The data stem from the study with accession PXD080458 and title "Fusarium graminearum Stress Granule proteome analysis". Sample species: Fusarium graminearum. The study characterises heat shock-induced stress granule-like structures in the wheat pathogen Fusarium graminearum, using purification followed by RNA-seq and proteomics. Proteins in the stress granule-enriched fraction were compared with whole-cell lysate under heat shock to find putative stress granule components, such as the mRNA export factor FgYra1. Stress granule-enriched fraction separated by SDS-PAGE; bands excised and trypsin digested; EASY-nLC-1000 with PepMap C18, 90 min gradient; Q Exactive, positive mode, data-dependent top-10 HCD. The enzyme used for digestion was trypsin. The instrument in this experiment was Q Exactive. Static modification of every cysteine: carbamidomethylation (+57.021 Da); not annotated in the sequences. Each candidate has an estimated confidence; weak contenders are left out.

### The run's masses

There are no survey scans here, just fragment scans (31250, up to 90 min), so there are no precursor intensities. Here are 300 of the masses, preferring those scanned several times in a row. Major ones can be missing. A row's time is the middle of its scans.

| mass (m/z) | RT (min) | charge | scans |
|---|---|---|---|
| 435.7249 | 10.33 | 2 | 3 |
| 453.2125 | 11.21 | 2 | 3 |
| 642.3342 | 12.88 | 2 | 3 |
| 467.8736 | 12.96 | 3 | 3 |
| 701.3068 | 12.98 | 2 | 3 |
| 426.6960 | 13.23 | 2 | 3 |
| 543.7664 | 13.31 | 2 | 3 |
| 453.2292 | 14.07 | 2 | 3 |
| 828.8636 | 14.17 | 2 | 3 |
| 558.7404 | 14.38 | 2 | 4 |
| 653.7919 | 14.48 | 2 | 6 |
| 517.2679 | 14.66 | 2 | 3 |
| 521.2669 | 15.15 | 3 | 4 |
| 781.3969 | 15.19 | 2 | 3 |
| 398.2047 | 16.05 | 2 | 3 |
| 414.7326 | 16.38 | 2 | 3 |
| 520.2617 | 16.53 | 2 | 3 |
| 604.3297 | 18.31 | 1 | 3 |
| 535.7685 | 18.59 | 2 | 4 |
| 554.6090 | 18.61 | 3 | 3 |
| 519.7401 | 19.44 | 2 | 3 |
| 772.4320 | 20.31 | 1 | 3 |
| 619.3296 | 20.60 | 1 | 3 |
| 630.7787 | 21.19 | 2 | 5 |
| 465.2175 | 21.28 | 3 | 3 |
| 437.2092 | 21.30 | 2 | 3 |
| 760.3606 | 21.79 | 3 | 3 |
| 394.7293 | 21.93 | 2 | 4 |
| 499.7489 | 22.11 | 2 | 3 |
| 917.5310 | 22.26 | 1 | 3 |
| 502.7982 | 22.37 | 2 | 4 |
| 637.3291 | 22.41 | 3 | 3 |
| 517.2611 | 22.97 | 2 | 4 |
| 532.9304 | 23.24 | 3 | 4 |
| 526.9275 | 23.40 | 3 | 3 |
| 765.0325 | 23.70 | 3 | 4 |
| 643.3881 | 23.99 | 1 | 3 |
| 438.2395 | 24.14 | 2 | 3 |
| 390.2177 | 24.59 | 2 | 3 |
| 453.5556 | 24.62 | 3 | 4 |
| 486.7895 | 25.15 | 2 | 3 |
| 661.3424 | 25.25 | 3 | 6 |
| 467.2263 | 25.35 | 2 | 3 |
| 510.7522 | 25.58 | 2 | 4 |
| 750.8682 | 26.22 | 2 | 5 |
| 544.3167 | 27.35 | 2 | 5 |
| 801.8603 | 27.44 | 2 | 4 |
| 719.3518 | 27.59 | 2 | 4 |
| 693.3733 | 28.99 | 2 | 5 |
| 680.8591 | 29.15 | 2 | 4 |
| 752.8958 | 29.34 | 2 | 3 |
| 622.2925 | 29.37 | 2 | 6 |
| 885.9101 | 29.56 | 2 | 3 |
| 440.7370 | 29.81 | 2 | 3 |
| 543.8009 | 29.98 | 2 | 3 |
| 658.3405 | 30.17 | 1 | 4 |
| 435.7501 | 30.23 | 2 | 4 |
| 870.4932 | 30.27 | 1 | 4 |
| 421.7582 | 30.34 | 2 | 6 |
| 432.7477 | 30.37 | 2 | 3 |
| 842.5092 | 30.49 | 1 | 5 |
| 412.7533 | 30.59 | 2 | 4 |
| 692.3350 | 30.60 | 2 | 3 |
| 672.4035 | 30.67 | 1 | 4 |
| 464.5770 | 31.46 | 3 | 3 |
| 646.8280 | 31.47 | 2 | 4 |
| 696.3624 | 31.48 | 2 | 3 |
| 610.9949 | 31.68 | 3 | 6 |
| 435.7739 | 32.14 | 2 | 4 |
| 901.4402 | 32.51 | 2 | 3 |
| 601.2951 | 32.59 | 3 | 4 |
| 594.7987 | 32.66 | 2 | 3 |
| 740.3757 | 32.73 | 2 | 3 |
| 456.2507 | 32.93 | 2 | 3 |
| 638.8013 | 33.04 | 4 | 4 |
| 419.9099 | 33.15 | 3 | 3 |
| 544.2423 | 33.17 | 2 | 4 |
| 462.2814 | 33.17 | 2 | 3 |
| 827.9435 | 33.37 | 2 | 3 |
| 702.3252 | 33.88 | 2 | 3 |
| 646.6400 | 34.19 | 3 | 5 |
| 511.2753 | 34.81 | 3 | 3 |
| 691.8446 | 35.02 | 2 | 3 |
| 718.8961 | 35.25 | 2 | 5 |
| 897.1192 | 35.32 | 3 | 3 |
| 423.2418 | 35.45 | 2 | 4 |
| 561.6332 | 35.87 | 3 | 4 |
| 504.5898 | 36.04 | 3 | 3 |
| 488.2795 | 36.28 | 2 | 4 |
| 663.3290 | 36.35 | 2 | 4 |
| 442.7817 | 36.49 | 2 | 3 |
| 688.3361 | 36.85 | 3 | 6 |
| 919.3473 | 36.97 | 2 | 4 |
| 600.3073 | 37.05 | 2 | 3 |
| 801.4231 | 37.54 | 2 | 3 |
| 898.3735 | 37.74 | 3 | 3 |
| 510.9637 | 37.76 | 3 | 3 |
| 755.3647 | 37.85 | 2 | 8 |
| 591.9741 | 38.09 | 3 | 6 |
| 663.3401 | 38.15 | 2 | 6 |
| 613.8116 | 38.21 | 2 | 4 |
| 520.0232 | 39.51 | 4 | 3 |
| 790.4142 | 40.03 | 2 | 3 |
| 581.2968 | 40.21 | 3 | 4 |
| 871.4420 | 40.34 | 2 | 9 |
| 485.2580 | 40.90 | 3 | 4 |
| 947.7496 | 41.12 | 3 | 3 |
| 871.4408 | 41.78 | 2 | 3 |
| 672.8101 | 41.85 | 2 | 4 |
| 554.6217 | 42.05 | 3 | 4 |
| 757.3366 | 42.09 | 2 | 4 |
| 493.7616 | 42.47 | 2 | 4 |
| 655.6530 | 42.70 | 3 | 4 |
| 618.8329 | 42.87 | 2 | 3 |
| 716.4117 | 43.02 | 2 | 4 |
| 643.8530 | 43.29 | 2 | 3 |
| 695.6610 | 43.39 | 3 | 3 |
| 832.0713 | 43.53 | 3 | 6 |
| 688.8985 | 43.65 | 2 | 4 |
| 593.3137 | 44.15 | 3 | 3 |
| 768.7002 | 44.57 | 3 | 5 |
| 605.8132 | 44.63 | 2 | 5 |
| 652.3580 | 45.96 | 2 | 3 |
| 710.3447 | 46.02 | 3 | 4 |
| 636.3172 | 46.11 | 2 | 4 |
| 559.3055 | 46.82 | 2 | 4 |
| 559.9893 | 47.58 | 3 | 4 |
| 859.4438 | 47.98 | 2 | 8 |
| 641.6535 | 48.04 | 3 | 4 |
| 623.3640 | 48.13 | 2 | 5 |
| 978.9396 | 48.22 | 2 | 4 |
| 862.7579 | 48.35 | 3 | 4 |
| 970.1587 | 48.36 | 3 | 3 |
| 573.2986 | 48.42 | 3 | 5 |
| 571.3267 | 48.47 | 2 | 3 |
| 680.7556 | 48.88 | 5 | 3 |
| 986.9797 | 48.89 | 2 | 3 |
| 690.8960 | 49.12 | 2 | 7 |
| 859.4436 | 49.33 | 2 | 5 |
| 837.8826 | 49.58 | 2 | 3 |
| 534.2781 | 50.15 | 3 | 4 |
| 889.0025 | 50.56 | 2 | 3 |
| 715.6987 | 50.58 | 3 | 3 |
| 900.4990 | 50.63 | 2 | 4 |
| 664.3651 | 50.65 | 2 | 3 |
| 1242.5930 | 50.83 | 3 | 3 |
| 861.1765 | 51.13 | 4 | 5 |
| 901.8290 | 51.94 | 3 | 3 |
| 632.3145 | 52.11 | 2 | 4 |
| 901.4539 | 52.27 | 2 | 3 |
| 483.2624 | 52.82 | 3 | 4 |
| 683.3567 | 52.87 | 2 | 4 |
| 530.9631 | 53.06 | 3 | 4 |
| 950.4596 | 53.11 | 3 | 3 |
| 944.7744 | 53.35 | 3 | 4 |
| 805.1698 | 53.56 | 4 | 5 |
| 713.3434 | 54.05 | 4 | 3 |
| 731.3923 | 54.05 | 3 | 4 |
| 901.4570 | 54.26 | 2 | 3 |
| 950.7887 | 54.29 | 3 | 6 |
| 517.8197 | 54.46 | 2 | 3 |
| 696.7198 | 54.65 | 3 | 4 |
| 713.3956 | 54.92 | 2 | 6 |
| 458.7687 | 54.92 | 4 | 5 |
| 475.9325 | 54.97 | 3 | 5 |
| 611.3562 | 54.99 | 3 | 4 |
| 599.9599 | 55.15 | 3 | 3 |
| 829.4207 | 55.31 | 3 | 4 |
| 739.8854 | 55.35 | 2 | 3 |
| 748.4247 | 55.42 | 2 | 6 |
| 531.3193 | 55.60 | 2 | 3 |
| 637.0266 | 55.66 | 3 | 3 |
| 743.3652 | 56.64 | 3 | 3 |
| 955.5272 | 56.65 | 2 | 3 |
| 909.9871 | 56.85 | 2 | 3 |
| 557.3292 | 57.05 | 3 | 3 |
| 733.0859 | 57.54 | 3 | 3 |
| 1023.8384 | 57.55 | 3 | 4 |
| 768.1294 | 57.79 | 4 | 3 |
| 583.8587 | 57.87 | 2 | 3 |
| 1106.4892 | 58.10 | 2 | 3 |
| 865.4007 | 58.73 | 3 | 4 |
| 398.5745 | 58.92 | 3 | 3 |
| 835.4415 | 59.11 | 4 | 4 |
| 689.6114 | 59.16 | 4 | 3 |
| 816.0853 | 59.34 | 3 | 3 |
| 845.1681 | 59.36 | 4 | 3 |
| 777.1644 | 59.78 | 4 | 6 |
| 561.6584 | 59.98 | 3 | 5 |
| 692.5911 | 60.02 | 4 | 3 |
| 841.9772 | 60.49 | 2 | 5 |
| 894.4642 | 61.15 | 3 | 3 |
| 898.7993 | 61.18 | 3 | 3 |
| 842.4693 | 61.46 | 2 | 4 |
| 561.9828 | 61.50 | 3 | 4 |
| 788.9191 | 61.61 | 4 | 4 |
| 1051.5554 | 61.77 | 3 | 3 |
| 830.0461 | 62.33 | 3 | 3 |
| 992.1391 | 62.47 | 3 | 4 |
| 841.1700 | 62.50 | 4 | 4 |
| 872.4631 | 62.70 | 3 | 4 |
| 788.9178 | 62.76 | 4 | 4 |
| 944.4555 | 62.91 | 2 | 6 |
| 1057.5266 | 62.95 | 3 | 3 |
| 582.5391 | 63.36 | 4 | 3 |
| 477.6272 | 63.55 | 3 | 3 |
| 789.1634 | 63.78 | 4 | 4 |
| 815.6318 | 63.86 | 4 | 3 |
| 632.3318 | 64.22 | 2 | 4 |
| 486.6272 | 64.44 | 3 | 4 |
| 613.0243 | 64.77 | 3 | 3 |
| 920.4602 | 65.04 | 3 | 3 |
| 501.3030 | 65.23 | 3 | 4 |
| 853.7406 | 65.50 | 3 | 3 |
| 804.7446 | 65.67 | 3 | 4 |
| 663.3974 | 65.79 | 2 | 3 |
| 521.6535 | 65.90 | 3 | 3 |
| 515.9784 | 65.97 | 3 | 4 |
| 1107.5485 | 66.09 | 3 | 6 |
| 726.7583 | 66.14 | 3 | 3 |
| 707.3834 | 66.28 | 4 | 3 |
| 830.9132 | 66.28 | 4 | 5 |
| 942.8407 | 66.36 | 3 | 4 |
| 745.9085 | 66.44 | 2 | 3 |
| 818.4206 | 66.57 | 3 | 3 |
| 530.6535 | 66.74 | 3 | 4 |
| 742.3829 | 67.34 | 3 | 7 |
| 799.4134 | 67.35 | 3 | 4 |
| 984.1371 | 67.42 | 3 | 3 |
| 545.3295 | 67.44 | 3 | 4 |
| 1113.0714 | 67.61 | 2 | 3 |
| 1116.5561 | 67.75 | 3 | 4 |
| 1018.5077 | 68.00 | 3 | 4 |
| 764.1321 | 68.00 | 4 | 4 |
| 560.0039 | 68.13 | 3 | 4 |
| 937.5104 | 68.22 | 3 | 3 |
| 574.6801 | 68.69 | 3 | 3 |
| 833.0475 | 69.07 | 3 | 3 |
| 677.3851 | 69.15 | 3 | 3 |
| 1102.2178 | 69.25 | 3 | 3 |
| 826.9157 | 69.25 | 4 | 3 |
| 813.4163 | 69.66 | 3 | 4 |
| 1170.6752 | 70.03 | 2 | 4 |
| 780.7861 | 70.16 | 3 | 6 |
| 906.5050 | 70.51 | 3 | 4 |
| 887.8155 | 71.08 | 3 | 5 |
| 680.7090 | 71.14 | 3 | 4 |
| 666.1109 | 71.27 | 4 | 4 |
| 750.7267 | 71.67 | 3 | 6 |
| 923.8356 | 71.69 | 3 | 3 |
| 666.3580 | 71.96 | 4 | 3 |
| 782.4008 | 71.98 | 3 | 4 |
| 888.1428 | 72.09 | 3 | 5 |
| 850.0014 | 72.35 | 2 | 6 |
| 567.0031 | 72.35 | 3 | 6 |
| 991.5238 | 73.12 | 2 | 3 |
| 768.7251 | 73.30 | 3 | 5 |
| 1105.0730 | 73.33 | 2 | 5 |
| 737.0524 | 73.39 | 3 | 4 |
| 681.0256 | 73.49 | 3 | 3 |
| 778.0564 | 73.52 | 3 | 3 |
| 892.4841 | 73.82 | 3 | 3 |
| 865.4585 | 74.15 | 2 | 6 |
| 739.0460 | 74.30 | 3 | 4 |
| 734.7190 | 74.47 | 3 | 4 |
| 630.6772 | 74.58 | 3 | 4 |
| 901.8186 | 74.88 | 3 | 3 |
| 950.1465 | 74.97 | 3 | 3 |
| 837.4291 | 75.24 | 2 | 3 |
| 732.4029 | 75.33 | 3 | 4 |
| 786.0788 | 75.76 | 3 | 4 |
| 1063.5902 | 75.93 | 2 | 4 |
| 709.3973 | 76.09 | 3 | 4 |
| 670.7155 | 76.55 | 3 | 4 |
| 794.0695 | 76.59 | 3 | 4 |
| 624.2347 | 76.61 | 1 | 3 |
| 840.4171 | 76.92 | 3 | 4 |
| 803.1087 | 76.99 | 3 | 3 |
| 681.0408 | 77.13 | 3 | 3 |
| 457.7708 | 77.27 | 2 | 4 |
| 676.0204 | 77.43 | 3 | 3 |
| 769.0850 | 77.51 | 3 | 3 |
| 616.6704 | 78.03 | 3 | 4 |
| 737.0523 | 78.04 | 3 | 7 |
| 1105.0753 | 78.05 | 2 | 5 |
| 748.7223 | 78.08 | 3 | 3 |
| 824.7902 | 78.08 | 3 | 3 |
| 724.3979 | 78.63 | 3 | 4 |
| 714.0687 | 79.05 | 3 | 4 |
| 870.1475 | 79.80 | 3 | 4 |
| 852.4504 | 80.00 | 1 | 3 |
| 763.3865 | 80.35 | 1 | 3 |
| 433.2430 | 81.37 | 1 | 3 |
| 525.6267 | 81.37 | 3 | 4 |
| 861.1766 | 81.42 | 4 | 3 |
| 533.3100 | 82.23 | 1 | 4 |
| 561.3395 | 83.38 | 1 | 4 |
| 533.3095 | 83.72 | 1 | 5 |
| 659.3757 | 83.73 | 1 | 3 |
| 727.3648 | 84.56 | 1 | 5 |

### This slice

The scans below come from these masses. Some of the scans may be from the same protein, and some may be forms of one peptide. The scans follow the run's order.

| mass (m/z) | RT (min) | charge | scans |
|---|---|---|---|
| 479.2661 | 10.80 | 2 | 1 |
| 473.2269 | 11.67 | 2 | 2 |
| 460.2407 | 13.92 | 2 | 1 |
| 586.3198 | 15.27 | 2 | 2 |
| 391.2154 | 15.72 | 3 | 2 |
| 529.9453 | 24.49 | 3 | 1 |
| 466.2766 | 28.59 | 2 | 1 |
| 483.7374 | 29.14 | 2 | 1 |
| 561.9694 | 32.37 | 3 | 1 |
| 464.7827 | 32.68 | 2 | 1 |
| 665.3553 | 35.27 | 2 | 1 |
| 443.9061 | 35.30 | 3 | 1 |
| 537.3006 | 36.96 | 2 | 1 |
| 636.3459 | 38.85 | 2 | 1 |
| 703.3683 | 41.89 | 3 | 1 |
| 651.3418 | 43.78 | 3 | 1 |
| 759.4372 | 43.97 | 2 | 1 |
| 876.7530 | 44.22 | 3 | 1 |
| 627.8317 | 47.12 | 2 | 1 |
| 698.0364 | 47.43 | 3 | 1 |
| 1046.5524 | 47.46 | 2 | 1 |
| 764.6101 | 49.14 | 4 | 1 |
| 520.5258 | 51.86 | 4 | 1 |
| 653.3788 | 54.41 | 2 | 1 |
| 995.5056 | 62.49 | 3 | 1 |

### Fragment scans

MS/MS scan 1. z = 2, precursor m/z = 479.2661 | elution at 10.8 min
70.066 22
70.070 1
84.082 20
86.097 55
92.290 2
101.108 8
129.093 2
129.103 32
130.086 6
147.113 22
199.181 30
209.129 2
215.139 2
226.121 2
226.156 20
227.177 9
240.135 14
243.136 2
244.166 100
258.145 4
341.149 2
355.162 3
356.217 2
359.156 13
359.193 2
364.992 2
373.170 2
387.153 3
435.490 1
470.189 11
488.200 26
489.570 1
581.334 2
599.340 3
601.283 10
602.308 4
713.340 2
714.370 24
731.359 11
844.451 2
Call: IIEKDDPK (99%)
Protein: 3-dehydrosphinganine reductase (MDCFG202_LOCUS409306, A0A9N8RJP3, Gibberella zeae)
What each peak is:
imm P: 70.066
imm K-NH3: 84.082
imm L/I: 86.097
imm K: 101.108
y1-H2O: 129.103
y1-NH3: 130.086
y1: 147.113
a2: 199.181
internal-IE-CO: 215.139
y2-H2O: 226.156
b2: 227.177
internal-EK-H2O: 240.135
internal-IE: 243.136
y2: 244.166
internal-EK: 258.145
internal-EKD-H2O: 355.162
b3: 356.217
internal-KDD: 359.156
y3: 359.193
internal-EKD: 373.170
internal-EKDD: 488.200
b5-H2O: 581.334
b5: 599.340
b6: 714.370
y6: 731.359
y7: 844.451

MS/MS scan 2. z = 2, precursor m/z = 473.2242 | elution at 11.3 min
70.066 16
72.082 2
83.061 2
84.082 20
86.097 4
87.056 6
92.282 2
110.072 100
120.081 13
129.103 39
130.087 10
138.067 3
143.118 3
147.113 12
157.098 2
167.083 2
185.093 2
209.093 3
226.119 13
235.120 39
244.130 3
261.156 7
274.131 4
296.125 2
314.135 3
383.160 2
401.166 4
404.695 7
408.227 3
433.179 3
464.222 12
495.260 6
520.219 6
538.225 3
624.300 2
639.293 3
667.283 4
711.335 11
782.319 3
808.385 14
Call: HPSESFNK (99%)
Protein: NmrA-like domain-containing protein (FUG_LOCUS355899, A0A2H3FKW4, Gibberella zeae)
What each peak is:
imm P: 70.066
imm K-NH3: 84.082
imm N: 87.056
imm H: 110.072
imm F: 120.081
y1-H2O: 129.103
y1-NH3: 130.087
y1: 147.113
internal-PS-CO: 157.098
internal-PS-H2O: 167.083
internal-PS: 185.093
b2: 235.120
y2-NH3: 244.130
y2: 261.156
internal-PSE-H2O: 296.125
internal-PSE: 314.135
internal-PSES: 401.166
y7^2: 404.695
y3: 408.227
b4-H2O: 433.179
p-H2O^2: 464.222
y4: 495.260
b5-H2O: 520.219
b5: 538.225
y5: 624.300
b6-H2O: 667.283
y6: 711.335
b7-NH3: 782.319
y7: 808.385

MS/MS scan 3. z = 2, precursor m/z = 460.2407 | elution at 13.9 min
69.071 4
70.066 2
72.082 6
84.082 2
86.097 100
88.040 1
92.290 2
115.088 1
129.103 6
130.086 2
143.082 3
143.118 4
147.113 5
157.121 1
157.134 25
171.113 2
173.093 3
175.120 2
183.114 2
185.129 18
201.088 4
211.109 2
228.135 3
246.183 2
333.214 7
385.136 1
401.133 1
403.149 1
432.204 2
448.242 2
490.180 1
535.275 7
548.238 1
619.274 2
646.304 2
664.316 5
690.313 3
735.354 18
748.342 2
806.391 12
Call: IAAESDSVK (99%)
Protein: NmrA-like domain-containing protein (FUG_LOCUS355899, A0A2H3FKW4, Gibberella zeae)
What each peak is:
imm V: 72.082
imm K-NH3: 84.082
imm L/I: 86.097
imm D: 88.040
internal-AA-CO: 115.088
y1-H2O: 129.103
y1-NH3: 130.086
internal-AA: 143.082
y1: 147.113
a2: 157.134
internal-AE-CO: 173.093
b2: 185.129
internal-AE: 201.088
y2: 246.183
y3: 333.214
internal-AESD: 403.149
y4: 448.242
y5: 535.275
y6-H2O: 646.304
y6: 664.316
y7: 735.354
y8: 806.391

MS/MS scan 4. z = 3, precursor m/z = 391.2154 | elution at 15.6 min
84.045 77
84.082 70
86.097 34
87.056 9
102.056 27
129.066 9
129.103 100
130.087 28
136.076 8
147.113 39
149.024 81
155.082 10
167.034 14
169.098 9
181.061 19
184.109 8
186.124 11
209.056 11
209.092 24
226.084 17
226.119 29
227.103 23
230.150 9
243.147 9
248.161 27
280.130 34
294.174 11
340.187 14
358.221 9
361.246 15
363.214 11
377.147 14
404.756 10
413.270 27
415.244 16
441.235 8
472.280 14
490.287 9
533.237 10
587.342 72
Call: ENVNKPEITK (99%)
Protein: 3-dehydrosphinganine reductase (MDCFG202_LOCUS409306, A0A9N8RJP3, Gibberella zeae)
What each peak is:
imm E-H2O: 84.045
imm K-NH3: 84.082
imm L/I: 86.097
imm N: 87.056
a1: 102.056
y1-H2O: 129.103
y1-NH3: 130.087
y1: 147.113
b2-H2O: 226.084
y2-H2O: 230.150
y2: 248.161
y5^2: 294.174
internal-PEI: 340.187
y6^2: 358.221
y3: 361.246
y7^2: 415.244
internal-PEIT: 441.235
y4-H2O: 472.280
y4: 490.287
y5: 587.342

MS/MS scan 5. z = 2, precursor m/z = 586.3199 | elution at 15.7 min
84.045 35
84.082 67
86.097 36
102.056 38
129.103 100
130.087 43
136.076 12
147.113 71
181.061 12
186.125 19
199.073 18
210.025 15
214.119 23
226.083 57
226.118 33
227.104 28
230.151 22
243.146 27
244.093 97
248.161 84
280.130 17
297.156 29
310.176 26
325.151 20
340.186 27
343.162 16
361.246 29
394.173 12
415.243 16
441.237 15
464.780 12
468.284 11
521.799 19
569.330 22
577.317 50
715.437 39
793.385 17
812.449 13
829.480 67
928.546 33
Same neutral mass as scan 4, at another charge and at about the same time. Recurring here: scan 4's y1, y2, y3 and y7^2.
Call: ENVNKPEITK (99%)
Protein: 3-dehydrosphinganine reductase (MDCFG202_LOCUS409306, A0A9N8RJP3, Gibberella zeae)
What each peak is:
imm E-H2O: 84.045
imm K-NH3: 84.082
imm L/I: 86.097
a1: 102.056
y1-H2O: 129.103
y1-NH3: 130.087
y1: 147.113
internal-NV-CO: 186.125
internal-NV: 214.119
b2-H2O: 226.083
internal-PE: 227.104
y2-H2O: 230.151
internal-NK: 243.146
b2: 244.093
y2: 248.161
b3-H2O: 325.151
internal-PEI: 340.186
b3: 343.162
y3: 361.246
y7^2: 415.243
internal-PEIT: 441.237
y8^2: 464.780
internal-KPEI: 468.284
y9^2: 521.799
y5-H2O: 569.330
p-H2O^2: 577.317
y6: 715.437
b7-H2O: 793.385
y7-NH3: 812.449
y7: 829.480
y8: 928.546

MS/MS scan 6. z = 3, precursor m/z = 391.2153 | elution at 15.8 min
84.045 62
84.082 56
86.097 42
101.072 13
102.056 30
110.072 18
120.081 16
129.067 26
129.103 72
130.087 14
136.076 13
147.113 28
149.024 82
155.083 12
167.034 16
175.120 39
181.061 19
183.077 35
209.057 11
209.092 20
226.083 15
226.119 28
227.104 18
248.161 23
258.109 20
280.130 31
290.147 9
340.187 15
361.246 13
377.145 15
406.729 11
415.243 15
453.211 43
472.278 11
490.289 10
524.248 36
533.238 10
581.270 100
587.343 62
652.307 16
Same precursor as scan 4 and at about the same time. Shared peaks include scan 4's y1, y2, y3, y4, y5 and y7^2.
Call: ENVNKPEITK (99%)
Protein: 3-dehydrosphinganine reductase (MDCFG202_LOCUS409306, A0A9N8RJP3, Gibberella zeae)
What each peak is:
imm E-H2O: 84.045
imm K-NH3: 84.082
imm L/I: 86.097
a1: 102.056
y1-H2O: 129.103
y1-NH3: 130.087
y1: 147.113
b2-H2O: 226.083
y2: 248.161
internal-PEI: 340.187
y3: 361.246
y7-NH3^2: 406.729
y7^2: 415.243
y4-H2O: 472.278
y4: 490.289
y5: 587.343

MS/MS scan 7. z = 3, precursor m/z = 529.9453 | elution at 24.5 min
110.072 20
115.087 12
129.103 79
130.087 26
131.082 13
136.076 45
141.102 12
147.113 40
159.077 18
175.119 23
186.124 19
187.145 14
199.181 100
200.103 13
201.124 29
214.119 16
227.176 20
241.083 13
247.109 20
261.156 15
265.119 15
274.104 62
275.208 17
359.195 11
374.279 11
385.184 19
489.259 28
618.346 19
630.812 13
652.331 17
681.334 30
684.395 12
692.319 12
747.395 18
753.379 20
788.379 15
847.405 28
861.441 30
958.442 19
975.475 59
Call: IITGDINNEEDVKK (99%)
Protein: NmrA-like domain-containing protein (FUG_LOCUS355899, A0A2H3FKW4, Gibberella zeae)
What each peak is:
y1-H2O: 129.103
y1-NH3: 130.087
internal-TG-CO: 131.082
y1: 147.113
internal-TG: 159.077
a2: 199.181
b2: 227.176
internal-TGD: 274.104
y2: 275.208
y3: 374.279
y5: 618.346
y11^2: 630.812
y12^2: 681.334
y6: 747.395
y7: 861.441
y8-NH3: 958.442
y8: 975.475

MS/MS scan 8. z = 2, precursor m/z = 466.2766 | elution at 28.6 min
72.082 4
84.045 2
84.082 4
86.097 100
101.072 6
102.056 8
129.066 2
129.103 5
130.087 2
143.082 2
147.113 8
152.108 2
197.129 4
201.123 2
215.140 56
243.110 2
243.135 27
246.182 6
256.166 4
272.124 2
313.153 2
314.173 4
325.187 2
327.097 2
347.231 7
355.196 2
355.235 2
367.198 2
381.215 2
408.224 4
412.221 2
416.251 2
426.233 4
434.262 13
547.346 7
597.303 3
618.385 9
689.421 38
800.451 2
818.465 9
Call: LEAALSTVK (99%)
Protein: 3-dehydrosphinganine reductase (MDCFG202_LOCUS409306, A0A9N8RJP3, Gibberella zeae)
What each peak is:
imm V: 72.082
imm E-H2O: 84.045
imm K-NH3: 84.082
imm L/I: 86.097
imm E: 102.056
y1-H2O: 129.103
y1-NH3: 130.087
internal-AA: 143.082
y1: 147.113
internal-LS: 201.123
a2: 215.140
b2: 243.135
y2: 246.182
internal-AAL: 256.166
internal-EAA: 272.124
b3: 314.173
y3: 347.231
b4-H2O: 367.198
y4-H2O: 416.251
y4: 434.262
y5: 547.346
y6: 618.385
y7: 689.421
y8-H2O: 800.451
y8: 818.465

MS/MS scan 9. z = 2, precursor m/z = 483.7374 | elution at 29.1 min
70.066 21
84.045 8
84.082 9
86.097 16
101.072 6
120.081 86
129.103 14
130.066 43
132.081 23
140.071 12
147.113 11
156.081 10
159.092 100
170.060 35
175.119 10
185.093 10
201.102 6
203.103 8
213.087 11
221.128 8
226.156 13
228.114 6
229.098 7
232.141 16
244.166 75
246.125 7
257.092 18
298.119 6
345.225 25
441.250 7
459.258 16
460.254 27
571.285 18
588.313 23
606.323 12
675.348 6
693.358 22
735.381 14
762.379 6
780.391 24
Call: WSSFGGTPK (99%)
Protein: 3-dehydrosphinganine reductase (MDCFG202_LOCUS409306, A0A9N8RJP3, Gibberella zeae)
What each peak is:
imm P: 70.066
imm K-NH3: 84.082
imm F: 120.081
y1-H2O: 129.103
y1: 147.113
imm W: 159.092
y5-H2O^2: 221.128
y2-H2O: 226.156
y2: 244.166
a2: 246.125
y5-H2O: 441.250
y5: 459.258
y6-H2O: 588.313
y6: 606.323
y7-H2O: 675.348
y7: 693.358
y8-H2O: 762.379
y8: 780.391

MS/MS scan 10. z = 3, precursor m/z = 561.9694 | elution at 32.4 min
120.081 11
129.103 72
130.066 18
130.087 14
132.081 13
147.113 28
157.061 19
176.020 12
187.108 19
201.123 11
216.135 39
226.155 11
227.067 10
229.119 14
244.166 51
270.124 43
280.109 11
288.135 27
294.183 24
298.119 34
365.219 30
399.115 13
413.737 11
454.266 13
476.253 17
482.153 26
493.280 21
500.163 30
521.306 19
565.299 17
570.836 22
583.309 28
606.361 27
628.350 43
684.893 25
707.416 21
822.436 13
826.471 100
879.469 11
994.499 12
Call: EWLDVSKPVEKEPK (99%)
Protein: 3-dehydrosphinganine reductase (MDCFG202_LOCUS409306, A0A9N8RJP3, Gibberella zeae)
What each peak is:
y1-H2O: 129.103
y1-NH3: 130.087
y1: 147.113
y3^2: 187.108
internal-LD-CO: 201.123
internal-SK: 216.135
y2-H2O: 226.155
internal-LD: 229.119
y2: 244.166
a2: 288.135
b2-H2O: 298.119
y7^2: 413.737
internal-KPVE: 454.266
y9^2: 521.306
y10^2: 570.836
internal-PVEKE: 583.309
y11^2: 628.350
y12^2: 684.893
y7: 826.471
Further peaks fit a co-eluting peptide: EDGDTLQAFK (2+, m/z 562.27): y2 294.183, y3 365.219, y4 493.280, y5 606.361, y6 707.416, y7 822.436

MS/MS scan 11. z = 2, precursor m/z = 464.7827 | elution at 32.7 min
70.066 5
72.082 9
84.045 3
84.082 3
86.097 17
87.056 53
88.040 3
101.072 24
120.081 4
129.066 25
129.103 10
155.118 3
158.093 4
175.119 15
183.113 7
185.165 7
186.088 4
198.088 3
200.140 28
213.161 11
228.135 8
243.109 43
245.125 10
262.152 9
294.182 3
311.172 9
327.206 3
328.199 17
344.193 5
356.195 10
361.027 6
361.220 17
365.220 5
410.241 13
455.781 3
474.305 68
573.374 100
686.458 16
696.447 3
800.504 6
Call: GANIVLVSR (99%)
Protein: 3-dehydrosphinganine reductase (MDCFG202_LOCUS409306, A0A9N8RJP3, Gibberella zeae)
What each peak is:
imm V: 72.082
imm L/I: 86.097
imm N: 87.056
a2: 101.072
b2: 129.066
y1-NH3: 158.093
y1: 175.119
internal-IV-CO: 185.165
internal-AN: 186.088
internal-NI-CO: 200.140
internal-IV: 213.161
internal-NI: 228.135
b3: 243.109
y2-NH3: 245.125
y2: 262.152
internal-NIV: 327.206
a4: 328.199
y3-NH3: 344.193
b4: 356.195
y3: 361.220
p-H2O^2: 455.781
y4: 474.305
y5: 573.374
y6: 686.458
y7: 800.504

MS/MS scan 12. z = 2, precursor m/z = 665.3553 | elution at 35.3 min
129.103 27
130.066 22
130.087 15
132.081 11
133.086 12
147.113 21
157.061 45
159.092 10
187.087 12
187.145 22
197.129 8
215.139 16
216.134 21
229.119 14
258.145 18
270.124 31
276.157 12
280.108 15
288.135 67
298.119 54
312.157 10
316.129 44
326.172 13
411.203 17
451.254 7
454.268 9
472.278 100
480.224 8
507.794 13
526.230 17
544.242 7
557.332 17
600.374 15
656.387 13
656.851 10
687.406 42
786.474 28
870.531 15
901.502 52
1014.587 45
Against scan 10, the neutral mass is about 354.19 Da lighter. Recurring here: scan 10's y1. Moved by the same mass, divided by the ion's charge: scan 10's y7 to 472.278 (y4 here), y11^2 to 451.254 (y8^2 here), y12^2 to 507.794 (y9^2 here).
Call: EWLDVSKPVEK (99%)
Protein: 3-dehydrosphinganine reductase (MDCFG202_LOCUS409306, A0A9N8RJP3, Gibberella zeae)
What each peak is:
y1-H2O: 129.103
y1-NH3: 130.087
y1: 147.113
imm W: 159.092
internal-PV: 197.129
internal-SK: 216.134
internal-LD: 229.119
y2-H2O: 258.145
y2: 276.157
a2: 288.135
b2-H2O: 298.119
b2: 316.129
internal-PVE: 326.172
b3-H2O: 411.203
y8^2: 451.254
y4-H2O: 454.268
y4: 472.278
y9^2: 507.794
b4-H2O: 526.230
b4: 544.242
y5: 600.374
p-NH3^2: 656.851
y6: 687.406
y7: 786.474
y8: 901.502
y9: 1014.587

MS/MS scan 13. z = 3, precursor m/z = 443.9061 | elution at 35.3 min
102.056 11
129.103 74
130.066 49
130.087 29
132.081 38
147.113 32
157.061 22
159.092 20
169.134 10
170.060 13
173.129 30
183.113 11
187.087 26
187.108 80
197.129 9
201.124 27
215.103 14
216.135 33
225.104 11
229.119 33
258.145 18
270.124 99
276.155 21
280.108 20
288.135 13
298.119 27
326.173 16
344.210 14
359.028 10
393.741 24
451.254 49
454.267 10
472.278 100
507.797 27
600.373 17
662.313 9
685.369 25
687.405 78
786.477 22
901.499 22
The same neutral mass as scan 12, at another charge and at about the same time. Recurring here: that scan's y2, y4, y5, y6, y7, y8, y8^2 and y9^2.
Call: EWLDVSKPVEK (99%)
Protein: 3-dehydrosphinganine reductase (MDCFG202_LOCUS409306, A0A9N8RJP3, Gibberella zeae)
What each peak is:
a1: 102.056
y1-H2O: 129.103
y1-NH3: 130.087
y1: 147.113
imm W: 159.092
internal-PV-CO: 169.134
internal-VS: 187.108
internal-PV: 197.129
internal-LD-CO: 201.124
internal-DV: 215.103
internal-SK: 216.135
internal-LD: 229.119
y2-H2O: 258.145
y2: 276.155
a2: 288.135
b2-H2O: 298.119
internal-PVE: 326.173
y6^2: 344.210
y7^2: 393.741
y8^2: 451.254
y4-H2O: 454.267
y4: 472.278
y9^2: 507.797
y5: 600.373
y6: 687.405
y7: 786.477
y8: 901.499

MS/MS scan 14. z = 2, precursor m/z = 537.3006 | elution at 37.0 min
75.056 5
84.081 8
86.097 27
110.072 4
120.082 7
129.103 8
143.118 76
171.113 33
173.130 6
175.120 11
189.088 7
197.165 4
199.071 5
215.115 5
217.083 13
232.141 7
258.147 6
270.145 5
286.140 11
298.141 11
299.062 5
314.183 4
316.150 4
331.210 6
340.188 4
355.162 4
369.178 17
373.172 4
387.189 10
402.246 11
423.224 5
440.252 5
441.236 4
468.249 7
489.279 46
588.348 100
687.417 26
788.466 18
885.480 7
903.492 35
Call: GIDTVVSAVGR (99%)
Protein: NmrA-like domain-containing protein (FUG_LOCUS355899, A0A2H3FKW4, Gibberella zeae)
What each peak is:
imm L/I: 86.097
a2: 143.118
b2: 171.113
y1: 175.120
internal-DT-CO: 189.088
internal-DT-H2O: 199.071
y2-NH3: 215.115
internal-DT: 217.083
y2: 232.141
a3: 258.147
b3: 286.140
internal-DTV-H2O: 298.141
y3-NH3: 314.183
internal-DTV: 316.150
y3: 331.210
b4-H2O: 369.178
b4: 387.189
y4: 402.246
b5-H2O: 468.249
y5: 489.279
y6: 588.348
y7: 687.417
y8: 788.466
y9-H2O: 885.480
y9: 903.492

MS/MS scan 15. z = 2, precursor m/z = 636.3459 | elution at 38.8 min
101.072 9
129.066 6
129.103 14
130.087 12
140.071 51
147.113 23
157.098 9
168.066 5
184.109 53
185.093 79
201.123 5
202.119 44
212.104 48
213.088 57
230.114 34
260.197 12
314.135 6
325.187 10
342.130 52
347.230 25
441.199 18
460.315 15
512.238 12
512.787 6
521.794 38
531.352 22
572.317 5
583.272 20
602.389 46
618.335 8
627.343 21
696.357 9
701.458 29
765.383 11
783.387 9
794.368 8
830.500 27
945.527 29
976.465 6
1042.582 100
Call: QTPDEVAALSIK (99%)
Protein: 3-dehydrosphinganine reductase (MDCFG202_LOCUS409306, A0A9N8RJP3, Gibberella zeae)
What each peak is:
a1: 101.072
y1-H2O: 129.103
y1-NH3: 130.087
y1: 147.113
internal-LS: 201.123
a2: 202.119
b2-H2O: 212.104
b2-NH3: 213.088
b2: 230.114
y2: 260.197
internal-TPD: 314.135
internal-PDE: 342.130
y3: 347.230
internal-PDEV: 441.199
y4: 460.315
internal-PDEVA: 512.238
y10-H2O^2: 512.787
y10^2: 521.794
y5: 531.352
y11^2: 572.317
internal-PDEVAA: 583.272
y6: 602.389
p-H2O^2: 627.343
y7: 701.458
b8-H2O: 794.368
y8: 830.500
y9: 945.527
y10: 1042.582

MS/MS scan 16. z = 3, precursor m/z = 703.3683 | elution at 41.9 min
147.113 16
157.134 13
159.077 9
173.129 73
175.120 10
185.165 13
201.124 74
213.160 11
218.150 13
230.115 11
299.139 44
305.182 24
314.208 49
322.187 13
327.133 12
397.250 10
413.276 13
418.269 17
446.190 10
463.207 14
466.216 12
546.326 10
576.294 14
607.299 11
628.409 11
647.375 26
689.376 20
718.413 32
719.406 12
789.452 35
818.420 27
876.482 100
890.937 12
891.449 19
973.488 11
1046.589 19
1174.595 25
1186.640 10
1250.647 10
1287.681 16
Call: TVLVTGASEGM(ox)GLSAATQLSAK (99%)
Protein: 3-dehydrosphinganine reductase (MDCFG202_LOCUS409306, A0A9N8RJP3, Gibberella zeae)
What each peak is:
y1: 147.113
internal-TG: 159.077
a2: 173.129
internal-VL-CO: 185.165
b2: 201.124
internal-VL: 213.160
y2: 218.150
internal-TQ: 230.115
y3: 305.182
b3: 314.208
b4: 413.276
y4: 418.269
y5: 546.326
y6: 647.375
y7: 718.413
y8: 789.452
y9: 876.482
y11: 1046.589
y13-CH4SO: 1186.640
y13: 1250.647
Further peaks fit a co-eluting peptide: YYGGNQHIDQIELLCQR (3+, m/z 703.00): y1 175.120, b2 327.133, y3 463.207, y4 576.294, y5 689.376, y6 818.420, y9 1174.595, y10 1287.681

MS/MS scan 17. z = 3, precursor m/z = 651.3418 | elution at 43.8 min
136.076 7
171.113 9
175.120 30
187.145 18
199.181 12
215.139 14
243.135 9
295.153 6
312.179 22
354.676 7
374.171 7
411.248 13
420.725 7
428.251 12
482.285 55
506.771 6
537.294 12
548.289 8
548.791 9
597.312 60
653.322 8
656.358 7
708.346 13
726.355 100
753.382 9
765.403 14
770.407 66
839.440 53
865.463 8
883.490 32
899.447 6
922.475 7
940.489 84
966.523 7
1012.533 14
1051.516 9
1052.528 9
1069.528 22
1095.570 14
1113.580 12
Call: IGLKDENLETLEDAVHR (99%)
Protein: NmrA-like domain-containing protein (FUG_LOCUS355899, A0A2H3FKW4, Gibberella zeae)
What each peak is:
b2: 171.113
y1: 175.120
internal-TL-CO: 187.145
internal-TL: 215.139
internal-LE: 243.135
y2-NH3: 295.153
y2: 312.179
y6-H2O^2: 354.676
y3: 411.248
y4: 482.285
b9^2: 506.771
b10-H2O^2: 548.289
b10-H2O^2+i: 548.791
y5: 597.312
b6: 656.358
y6-H2O: 708.346
y6: 726.355
b7-NH3: 753.382
b7: 770.407
y7: 839.440
b8: 883.490
y8-H2O: 922.475
y8: 940.489
b9: 1012.533
y9-H2O: 1051.516
y9: 1069.528
b10-H2O: 1095.570
b10: 1113.580

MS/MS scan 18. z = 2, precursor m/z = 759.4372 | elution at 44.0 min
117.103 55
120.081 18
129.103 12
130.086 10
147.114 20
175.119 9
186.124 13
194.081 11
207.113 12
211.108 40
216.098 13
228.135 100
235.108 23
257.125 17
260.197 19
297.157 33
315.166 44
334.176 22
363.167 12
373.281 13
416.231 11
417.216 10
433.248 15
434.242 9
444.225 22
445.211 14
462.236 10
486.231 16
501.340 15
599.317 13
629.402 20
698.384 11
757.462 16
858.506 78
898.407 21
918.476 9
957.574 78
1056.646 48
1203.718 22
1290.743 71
Call: VQSFVVTQQQILK (99%)
Protein: NmrA-like domain-containing protein (FUG_LOCUS355899, A0A2H3FKW4, Gibberella zeae)
What each peak is:
imm F: 120.081
y1-H2O: 129.103
y1-NH3: 130.086
y1: 147.114
internal-SF-CO: 207.113
b2-NH3: 211.108
internal-QS: 216.098
b2: 228.135
internal-SF: 235.108
internal-QQ: 257.125
y2: 260.197
b3-H2O: 297.157
b3: 315.166
internal-SFV: 334.176
internal-QSF: 363.167
y3: 373.281
internal-SFVV: 433.248
a4: 434.242
b4-H2O: 444.225
b4-NH3: 445.211
b4: 462.236
internal-TQQQ: 486.231
y4: 501.340
y5: 629.402
y6: 757.462
y7: 858.506
y8: 957.574
y9: 1056.646
y10: 1203.718
y11: 1290.743

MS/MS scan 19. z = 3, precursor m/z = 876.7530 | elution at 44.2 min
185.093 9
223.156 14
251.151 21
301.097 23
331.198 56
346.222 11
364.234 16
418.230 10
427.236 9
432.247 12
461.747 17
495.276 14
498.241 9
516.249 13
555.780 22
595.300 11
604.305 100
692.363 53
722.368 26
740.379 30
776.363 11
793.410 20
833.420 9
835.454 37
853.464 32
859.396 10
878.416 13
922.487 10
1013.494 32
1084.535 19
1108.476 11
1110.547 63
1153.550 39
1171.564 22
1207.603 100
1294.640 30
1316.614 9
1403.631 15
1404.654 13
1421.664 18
Call: HLIMTGSICASYSPPGYTPYTPSK (99%)
Protein: 3-dehydrosphinganine reductase (MDCFG202_LOCUS409306, A0A9N8RJP3, Gibberella zeae)
What each peak is:
internal-SP: 185.093
a2: 223.156
b2: 251.151
y3: 331.198
b3-H2O: 346.222
b3: 364.234
b8-H2O^2: 418.230
b8^2: 427.236
y4: 432.247
b4: 495.276
b9-H2O^2: 498.241
internal-PPGYT: 516.249
y10^2: 555.780
y11^2: 604.305
y6: 692.363
b7-H2O: 722.368
b7: 740.379
y7: 793.410
b8-H2O: 835.454
b8: 853.464
b9: 1013.494
b10: 1084.535
y10: 1110.547
b11-H2O: 1153.550
b11: 1171.564
y11: 1207.603
y12: 1294.640
b12-H2O: 1316.614
b13: 1421.664

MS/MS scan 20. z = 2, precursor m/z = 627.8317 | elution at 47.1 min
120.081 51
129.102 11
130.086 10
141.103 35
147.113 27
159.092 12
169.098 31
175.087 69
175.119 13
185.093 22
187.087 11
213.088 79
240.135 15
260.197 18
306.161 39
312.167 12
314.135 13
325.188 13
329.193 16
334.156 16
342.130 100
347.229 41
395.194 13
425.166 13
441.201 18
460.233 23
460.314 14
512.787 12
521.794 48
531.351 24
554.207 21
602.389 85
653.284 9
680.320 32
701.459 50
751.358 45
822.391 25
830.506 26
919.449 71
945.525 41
Relative to scan 15, this peptide measures about 17.03 Da lighter. Shared peaks include that scan's y3, y4, y5, y6, y7, y8, y9 and y10^2. Moved by the same mass: that scan's b2 to 213.088.
Call: (pyro)-QTPDEVAALSIK (99%)
Protein: 3-dehydrosphinganine reductase (MDCFG202_LOCUS409306, A0A9N8RJP3, Gibberella zeae)
What each peak is:
y1-H2O: 129.102
y1-NH3: 130.086
y1: 147.113
a2: 185.093
b2: 213.088
y2: 260.197
internal-TPD: 314.135
internal-PDE: 342.130
y3: 347.229
b4: 425.166
internal-PDEV: 441.201
y4: 460.314
y10-H2O^2: 512.787
y10^2: 521.794
y5: 531.351
b5: 554.207
y6: 602.389
b6: 653.284
y7: 701.459
y8: 830.506
y9: 945.525
Further peaks fit a co-eluting peptide: FWPAAGYMPGR (2+, m/z 626.80): y1 175.119, y3 329.193, b2 334.156, y4 460.233, y6 680.320, y7 751.358, y8 822.391, y9 919.449

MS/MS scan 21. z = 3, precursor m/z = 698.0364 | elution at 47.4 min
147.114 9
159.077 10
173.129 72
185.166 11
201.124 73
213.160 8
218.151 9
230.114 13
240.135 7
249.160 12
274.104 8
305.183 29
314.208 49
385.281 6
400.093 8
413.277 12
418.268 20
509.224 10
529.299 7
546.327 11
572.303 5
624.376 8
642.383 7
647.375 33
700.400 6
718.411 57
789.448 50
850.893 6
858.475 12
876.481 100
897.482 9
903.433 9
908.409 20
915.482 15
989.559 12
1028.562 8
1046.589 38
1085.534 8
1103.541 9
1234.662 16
Relative to scan 16, the neutral mass is about 16.00 Da lighter. Recurring here: scan 16's y3, y4, y5, y6, y7, y8, y9 and y11.
Call: TVLVTGASEGMGLSAATQLSAK (99%)
Protein: 3-dehydrosphinganine reductase (MDCFG202_LOCUS409306, A0A9N8RJP3, Gibberella zeae)
What each peak is:
y1: 147.114
internal-TG: 159.077
a2: 173.129
internal-VL-CO: 185.166
b2: 201.124
internal-VL: 213.160
y2: 218.151
internal-TQ: 230.114
internal-SEG: 274.104
y3: 305.183
b3: 314.208
a4: 385.281
b4: 413.277
y4: 418.268
y5-NH3: 529.299
y5: 546.327
b7-H2O: 624.376
b7: 642.383
y6: 647.375
y7-H2O: 700.400
y7: 718.411
y8: 789.448
y9-H2O: 858.475
y9: 876.481
b10: 915.482
y10: 989.559
y11: 1046.589
b12-H2O: 1085.534
b12: 1103.541

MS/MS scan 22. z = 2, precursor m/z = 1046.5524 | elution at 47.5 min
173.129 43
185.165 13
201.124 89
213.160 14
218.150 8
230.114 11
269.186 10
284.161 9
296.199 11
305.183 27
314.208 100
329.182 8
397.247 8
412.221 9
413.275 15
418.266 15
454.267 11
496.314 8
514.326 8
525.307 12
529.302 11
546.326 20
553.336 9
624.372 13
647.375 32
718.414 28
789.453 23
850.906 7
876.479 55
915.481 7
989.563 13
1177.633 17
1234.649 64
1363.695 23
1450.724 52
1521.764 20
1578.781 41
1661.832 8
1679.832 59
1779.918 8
Same neutral mass as scan 21, at another charge and at about the same time. Recurring here: scan 21's y3, y4, y5, y6, y7, y8, y9 and y10.
Call: TVLVTGASEGMGLSAATQLSAK (99%)
Protein: 3-dehydrosphinganine reductase (MDCFG202_LOCUS409306, A0A9N8RJP3, Gibberella zeae)
What each peak is:
a2: 173.129
internal-VL-CO: 185.165
b2: 201.124
internal-VL: 213.160
y2: 218.150
internal-TQ: 230.114
b3-H2O: 296.199
y3: 305.183
b3: 314.208
internal-QLS: 329.182
b4: 413.275
y4: 418.266
b5-H2O: 496.314
b5: 514.326
y5-NH3: 529.302
y5: 546.326
b6-H2O: 553.336
b7-H2O: 624.372
y6: 647.375
y7: 718.414
y8: 789.453
y9: 876.479
b10: 915.481
y10: 989.563
y12: 1177.633
y13: 1234.649
y14: 1363.695
y15: 1450.724
y16: 1521.764
y17: 1578.781
y18-H2O: 1661.832
y18: 1679.832

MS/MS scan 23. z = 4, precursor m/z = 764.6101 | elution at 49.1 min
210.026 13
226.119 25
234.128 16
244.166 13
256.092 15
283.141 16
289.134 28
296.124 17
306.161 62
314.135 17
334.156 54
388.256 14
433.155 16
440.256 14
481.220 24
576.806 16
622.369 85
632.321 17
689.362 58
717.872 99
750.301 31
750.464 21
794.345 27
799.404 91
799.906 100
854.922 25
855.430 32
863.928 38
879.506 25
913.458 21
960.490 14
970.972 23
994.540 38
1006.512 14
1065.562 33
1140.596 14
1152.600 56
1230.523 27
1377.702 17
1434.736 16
Call: WFFPSEYGTDVEYGPQSADEKPHQLK (99%)
Protein: NmrA-like domain-containing protein (FUG_LOCUS355899, A0A2H3FKW4, Gibberella zeae)
What each peak is:
internal-PQ: 226.119
internal-GPQ: 283.141
internal-PSE-H2O: 296.124
a2: 306.161
internal-PSE: 314.135
b2: 334.156
y3: 388.256
y7^2: 440.256
b3: 481.220
y10^2: 576.806
y5: 622.369
y11-NH3^2: 632.321
y12^2: 689.362
y13^2: 717.872
y6: 750.464
b6: 794.345
y14^2: 799.404
y14^2+i: 799.906
y15-H2O^2: 854.922
y15-H2O^2+i: 855.430
y15^2: 863.928
y7: 879.506
y16^2: 913.458
y17^2: 970.972
y8: 994.540
y9: 1065.562
y10: 1152.600
b10: 1230.523
y13: 1434.736

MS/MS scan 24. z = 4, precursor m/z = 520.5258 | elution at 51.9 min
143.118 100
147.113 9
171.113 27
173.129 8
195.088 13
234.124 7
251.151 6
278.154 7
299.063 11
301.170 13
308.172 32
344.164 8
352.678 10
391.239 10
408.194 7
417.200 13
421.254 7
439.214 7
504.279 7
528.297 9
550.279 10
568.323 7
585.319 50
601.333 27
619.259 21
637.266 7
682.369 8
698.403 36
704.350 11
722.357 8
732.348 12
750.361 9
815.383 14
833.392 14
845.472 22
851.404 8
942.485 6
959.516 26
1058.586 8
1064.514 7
Call: GLEAGQHNITVNFLGHLMK (99%)
Protein: 3-dehydrosphinganine reductase (MDCFG202_LOCUS409306, A0A9N8RJP3, Gibberella zeae)
What each peak is:
a2: 143.118
y1: 147.113
b2: 171.113
internal-GH: 195.088
internal-HL: 251.151
y2: 278.154
internal-LGH: 308.172
y3: 391.239
internal-LGHL: 421.254
internal-GHLM: 439.214
y4: 528.297
y5: 585.319
y6: 698.403
y7: 845.472
y8-NH3: 942.485
y8: 959.516
y9: 1058.586

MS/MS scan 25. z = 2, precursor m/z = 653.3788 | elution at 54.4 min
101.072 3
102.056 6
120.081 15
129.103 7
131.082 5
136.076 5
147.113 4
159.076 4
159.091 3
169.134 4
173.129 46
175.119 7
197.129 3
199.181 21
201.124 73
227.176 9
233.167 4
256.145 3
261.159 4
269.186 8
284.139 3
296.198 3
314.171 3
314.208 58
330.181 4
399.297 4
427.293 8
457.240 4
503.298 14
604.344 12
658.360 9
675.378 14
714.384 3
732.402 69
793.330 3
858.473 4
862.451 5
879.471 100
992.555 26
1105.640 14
Call: SILIFGATGTIGR (99%)
Protein: NmrA-like domain-containing protein (FUG_LOCUS355899, A0A2H3FKW4, Gibberella zeae)
What each peak is:
imm F: 120.081
internal-TG-CO: 131.082
internal-TG: 159.076
a2: 173.129
y1: 175.119
internal-IL-CO: 199.181
b2: 201.124
internal-IL: 227.176
internal-IF-CO: 233.167
internal-IF: 261.159
b3-H2O: 296.198
b3: 314.208
a4: 399.297
b4: 427.293
y5: 503.298
y6: 604.344
y7-NH3: 658.360
y7: 675.378
y8-H2O: 714.384
y8: 732.402
y9-NH3: 862.451
y9: 879.471
y10: 992.555
y11: 1105.640

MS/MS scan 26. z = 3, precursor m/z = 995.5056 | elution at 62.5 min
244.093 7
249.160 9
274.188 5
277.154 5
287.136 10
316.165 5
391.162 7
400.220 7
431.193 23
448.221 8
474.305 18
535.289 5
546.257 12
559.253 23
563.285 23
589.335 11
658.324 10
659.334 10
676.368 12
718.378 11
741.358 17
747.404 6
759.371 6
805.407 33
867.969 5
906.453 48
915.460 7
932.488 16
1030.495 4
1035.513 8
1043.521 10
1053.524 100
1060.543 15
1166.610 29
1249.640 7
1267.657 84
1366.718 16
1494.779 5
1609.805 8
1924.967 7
Call: YITNAIANAQPAFDQVTIFTSEDTVVR (99%)
Protein: NmrA-like domain-containing protein (FUG_LOCUS355899, A0A2H3FKW4, Gibberella zeae)
What each peak is:
internal-DQ: 244.093
a2: 249.160
y2: 274.188
b2: 277.154
internal-TNA: 287.136
internal-PAF: 316.165
internal-FDQ: 391.162
internal-ITNA: 400.220
internal-PAFD: 431.193
y4: 474.305
a5: 535.289
b5-NH3: 546.257
internal-PAFDQ: 559.253
b5: 563.285
y5: 589.335
internal-PAFDQV: 658.324
b6-NH3: 659.334
b6: 676.368
y6: 718.378
b7: 747.404
y7: 805.407
y8: 906.453
b9-NH3: 915.460
b9: 932.488
y9-H2O: 1035.513
b10-NH3: 1043.521
y9: 1053.524
b10: 1060.543
y10: 1166.610
y11-H2O: 1249.640
y11: 1267.657
y12: 1366.718
y13: 1494.779
y14: 1609.805
y17: 1924.967

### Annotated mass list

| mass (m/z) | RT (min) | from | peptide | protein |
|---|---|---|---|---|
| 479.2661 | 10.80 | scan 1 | IIEKDDPK | 3-dehydrosphinganine reductase (A0A9N8RJP3) |
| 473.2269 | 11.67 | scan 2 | HPSESFNK | NmrA-like domain-containing protein (A0A2H3FKW4) |
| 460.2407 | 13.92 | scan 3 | IAAESDSVK | NmrA-like domain-containing protein (A0A2H3FKW4) |
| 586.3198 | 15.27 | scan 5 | ENVNKPEITK | 3-dehydrosphinganine reductase (A0A9N8RJP3) |
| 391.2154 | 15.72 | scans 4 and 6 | ENVNKPEITK | 3-dehydrosphinganine reductase (A0A9N8RJP3) |
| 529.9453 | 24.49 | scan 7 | IITGDINNEEDVKK | NmrA-like domain-containing protein (A0A2H3FKW4) |
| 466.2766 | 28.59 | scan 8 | LEAALSTVK | 3-dehydrosphinganine reductase (A0A9N8RJP3) |
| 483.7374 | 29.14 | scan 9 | WSSFGGTPK | 3-dehydrosphinganine reductase (A0A9N8RJP3) |
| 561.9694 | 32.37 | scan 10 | EWLDVSKPVEKEPK | 3-dehydrosphinganine reductase (A0A9N8RJP3) |
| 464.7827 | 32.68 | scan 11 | GANIVLVSR | 3-dehydrosphinganine reductase (A0A9N8RJP3) |
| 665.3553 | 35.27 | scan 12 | EWLDVSKPVEK | 3-dehydrosphinganine reductase (A0A9N8RJP3) |
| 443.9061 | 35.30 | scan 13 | EWLDVSKPVEK | 3-dehydrosphinganine reductase (A0A9N8RJP3) |
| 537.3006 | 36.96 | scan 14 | GIDTVVSAVGR | NmrA-like domain-containing protein (A0A2H3FKW4) |
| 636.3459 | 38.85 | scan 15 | QTPDEVAALSIK | 3-dehydrosphinganine reductase (A0A9N8RJP3) |
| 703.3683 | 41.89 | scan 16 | TVLVTGASEGM(ox)GLSAATQLSAK | 3-dehydrosphinganine reductase (A0A9N8RJP3) |
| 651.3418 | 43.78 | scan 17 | IGLKDENLETLEDAVHR | NmrA-like domain-containing protein (A0A2H3FKW4) |
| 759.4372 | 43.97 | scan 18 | VQSFVVTQQQILK | NmrA-like domain-containing protein (A0A2H3FKW4) |
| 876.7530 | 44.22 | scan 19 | HLIMTGSICASYSPPGYTPYTPSK | 3-dehydrosphinganine reductase (A0A9N8RJP3) |
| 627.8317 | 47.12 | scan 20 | (pyro)-QTPDEVAALSIK | 3-dehydrosphinganine reductase (A0A9N8RJP3) |
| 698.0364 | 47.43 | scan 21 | TVLVTGASEGMGLSAATQLSAK | 3-dehydrosphinganine reductase (A0A9N8RJP3) |
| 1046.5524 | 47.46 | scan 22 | TVLVTGASEGMGLSAATQLSAK | 3-dehydrosphinganine reductase (A0A9N8RJP3) |
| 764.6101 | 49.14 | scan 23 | WFFPSEYGTDVEYGPQSADEKPHQLK | NmrA-like domain-containing protein (A0A2H3FKW4) |
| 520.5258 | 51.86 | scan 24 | GLEAGQHNITVNFLGHLMK | 3-dehydrosphinganine reductase (A0A9N8RJP3) |
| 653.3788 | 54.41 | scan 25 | SILIFGATGTIGR | NmrA-like domain-containing protein (A0A2H3FKW4) |
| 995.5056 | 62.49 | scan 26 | YITNAIANAQPAFDQVTIFTSEDTVVR | NmrA-like domain-containing protein (A0A2H3FKW4) |

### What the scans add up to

- Scans 1, 4, 5, 6, 8, 9, 10, 11, 12, 13, 15, 16, 19, 20, 21, 22 and 24: 11 peptides of 3-dehydrosphinganine reductase (MDCFG202_LOCUS409306, A0A9N8RJP3, Gibberella zeae). These scans cover residues 60-90, 95-103, 187-224 and 263-320 of its 366 residues.
- Scans 2, 3, 7, 14, 17, 18, 23, 25 and 26: 9 peptides of NmrA-like domain-containing protein (FUG_LOCUS355899, A0A2H3FKW4, Gibberella zeae). These scans cover residues 8-47, 62-75, 79-89, 101-135, 211-218, 222-234 and 294-310 of its 316 residues.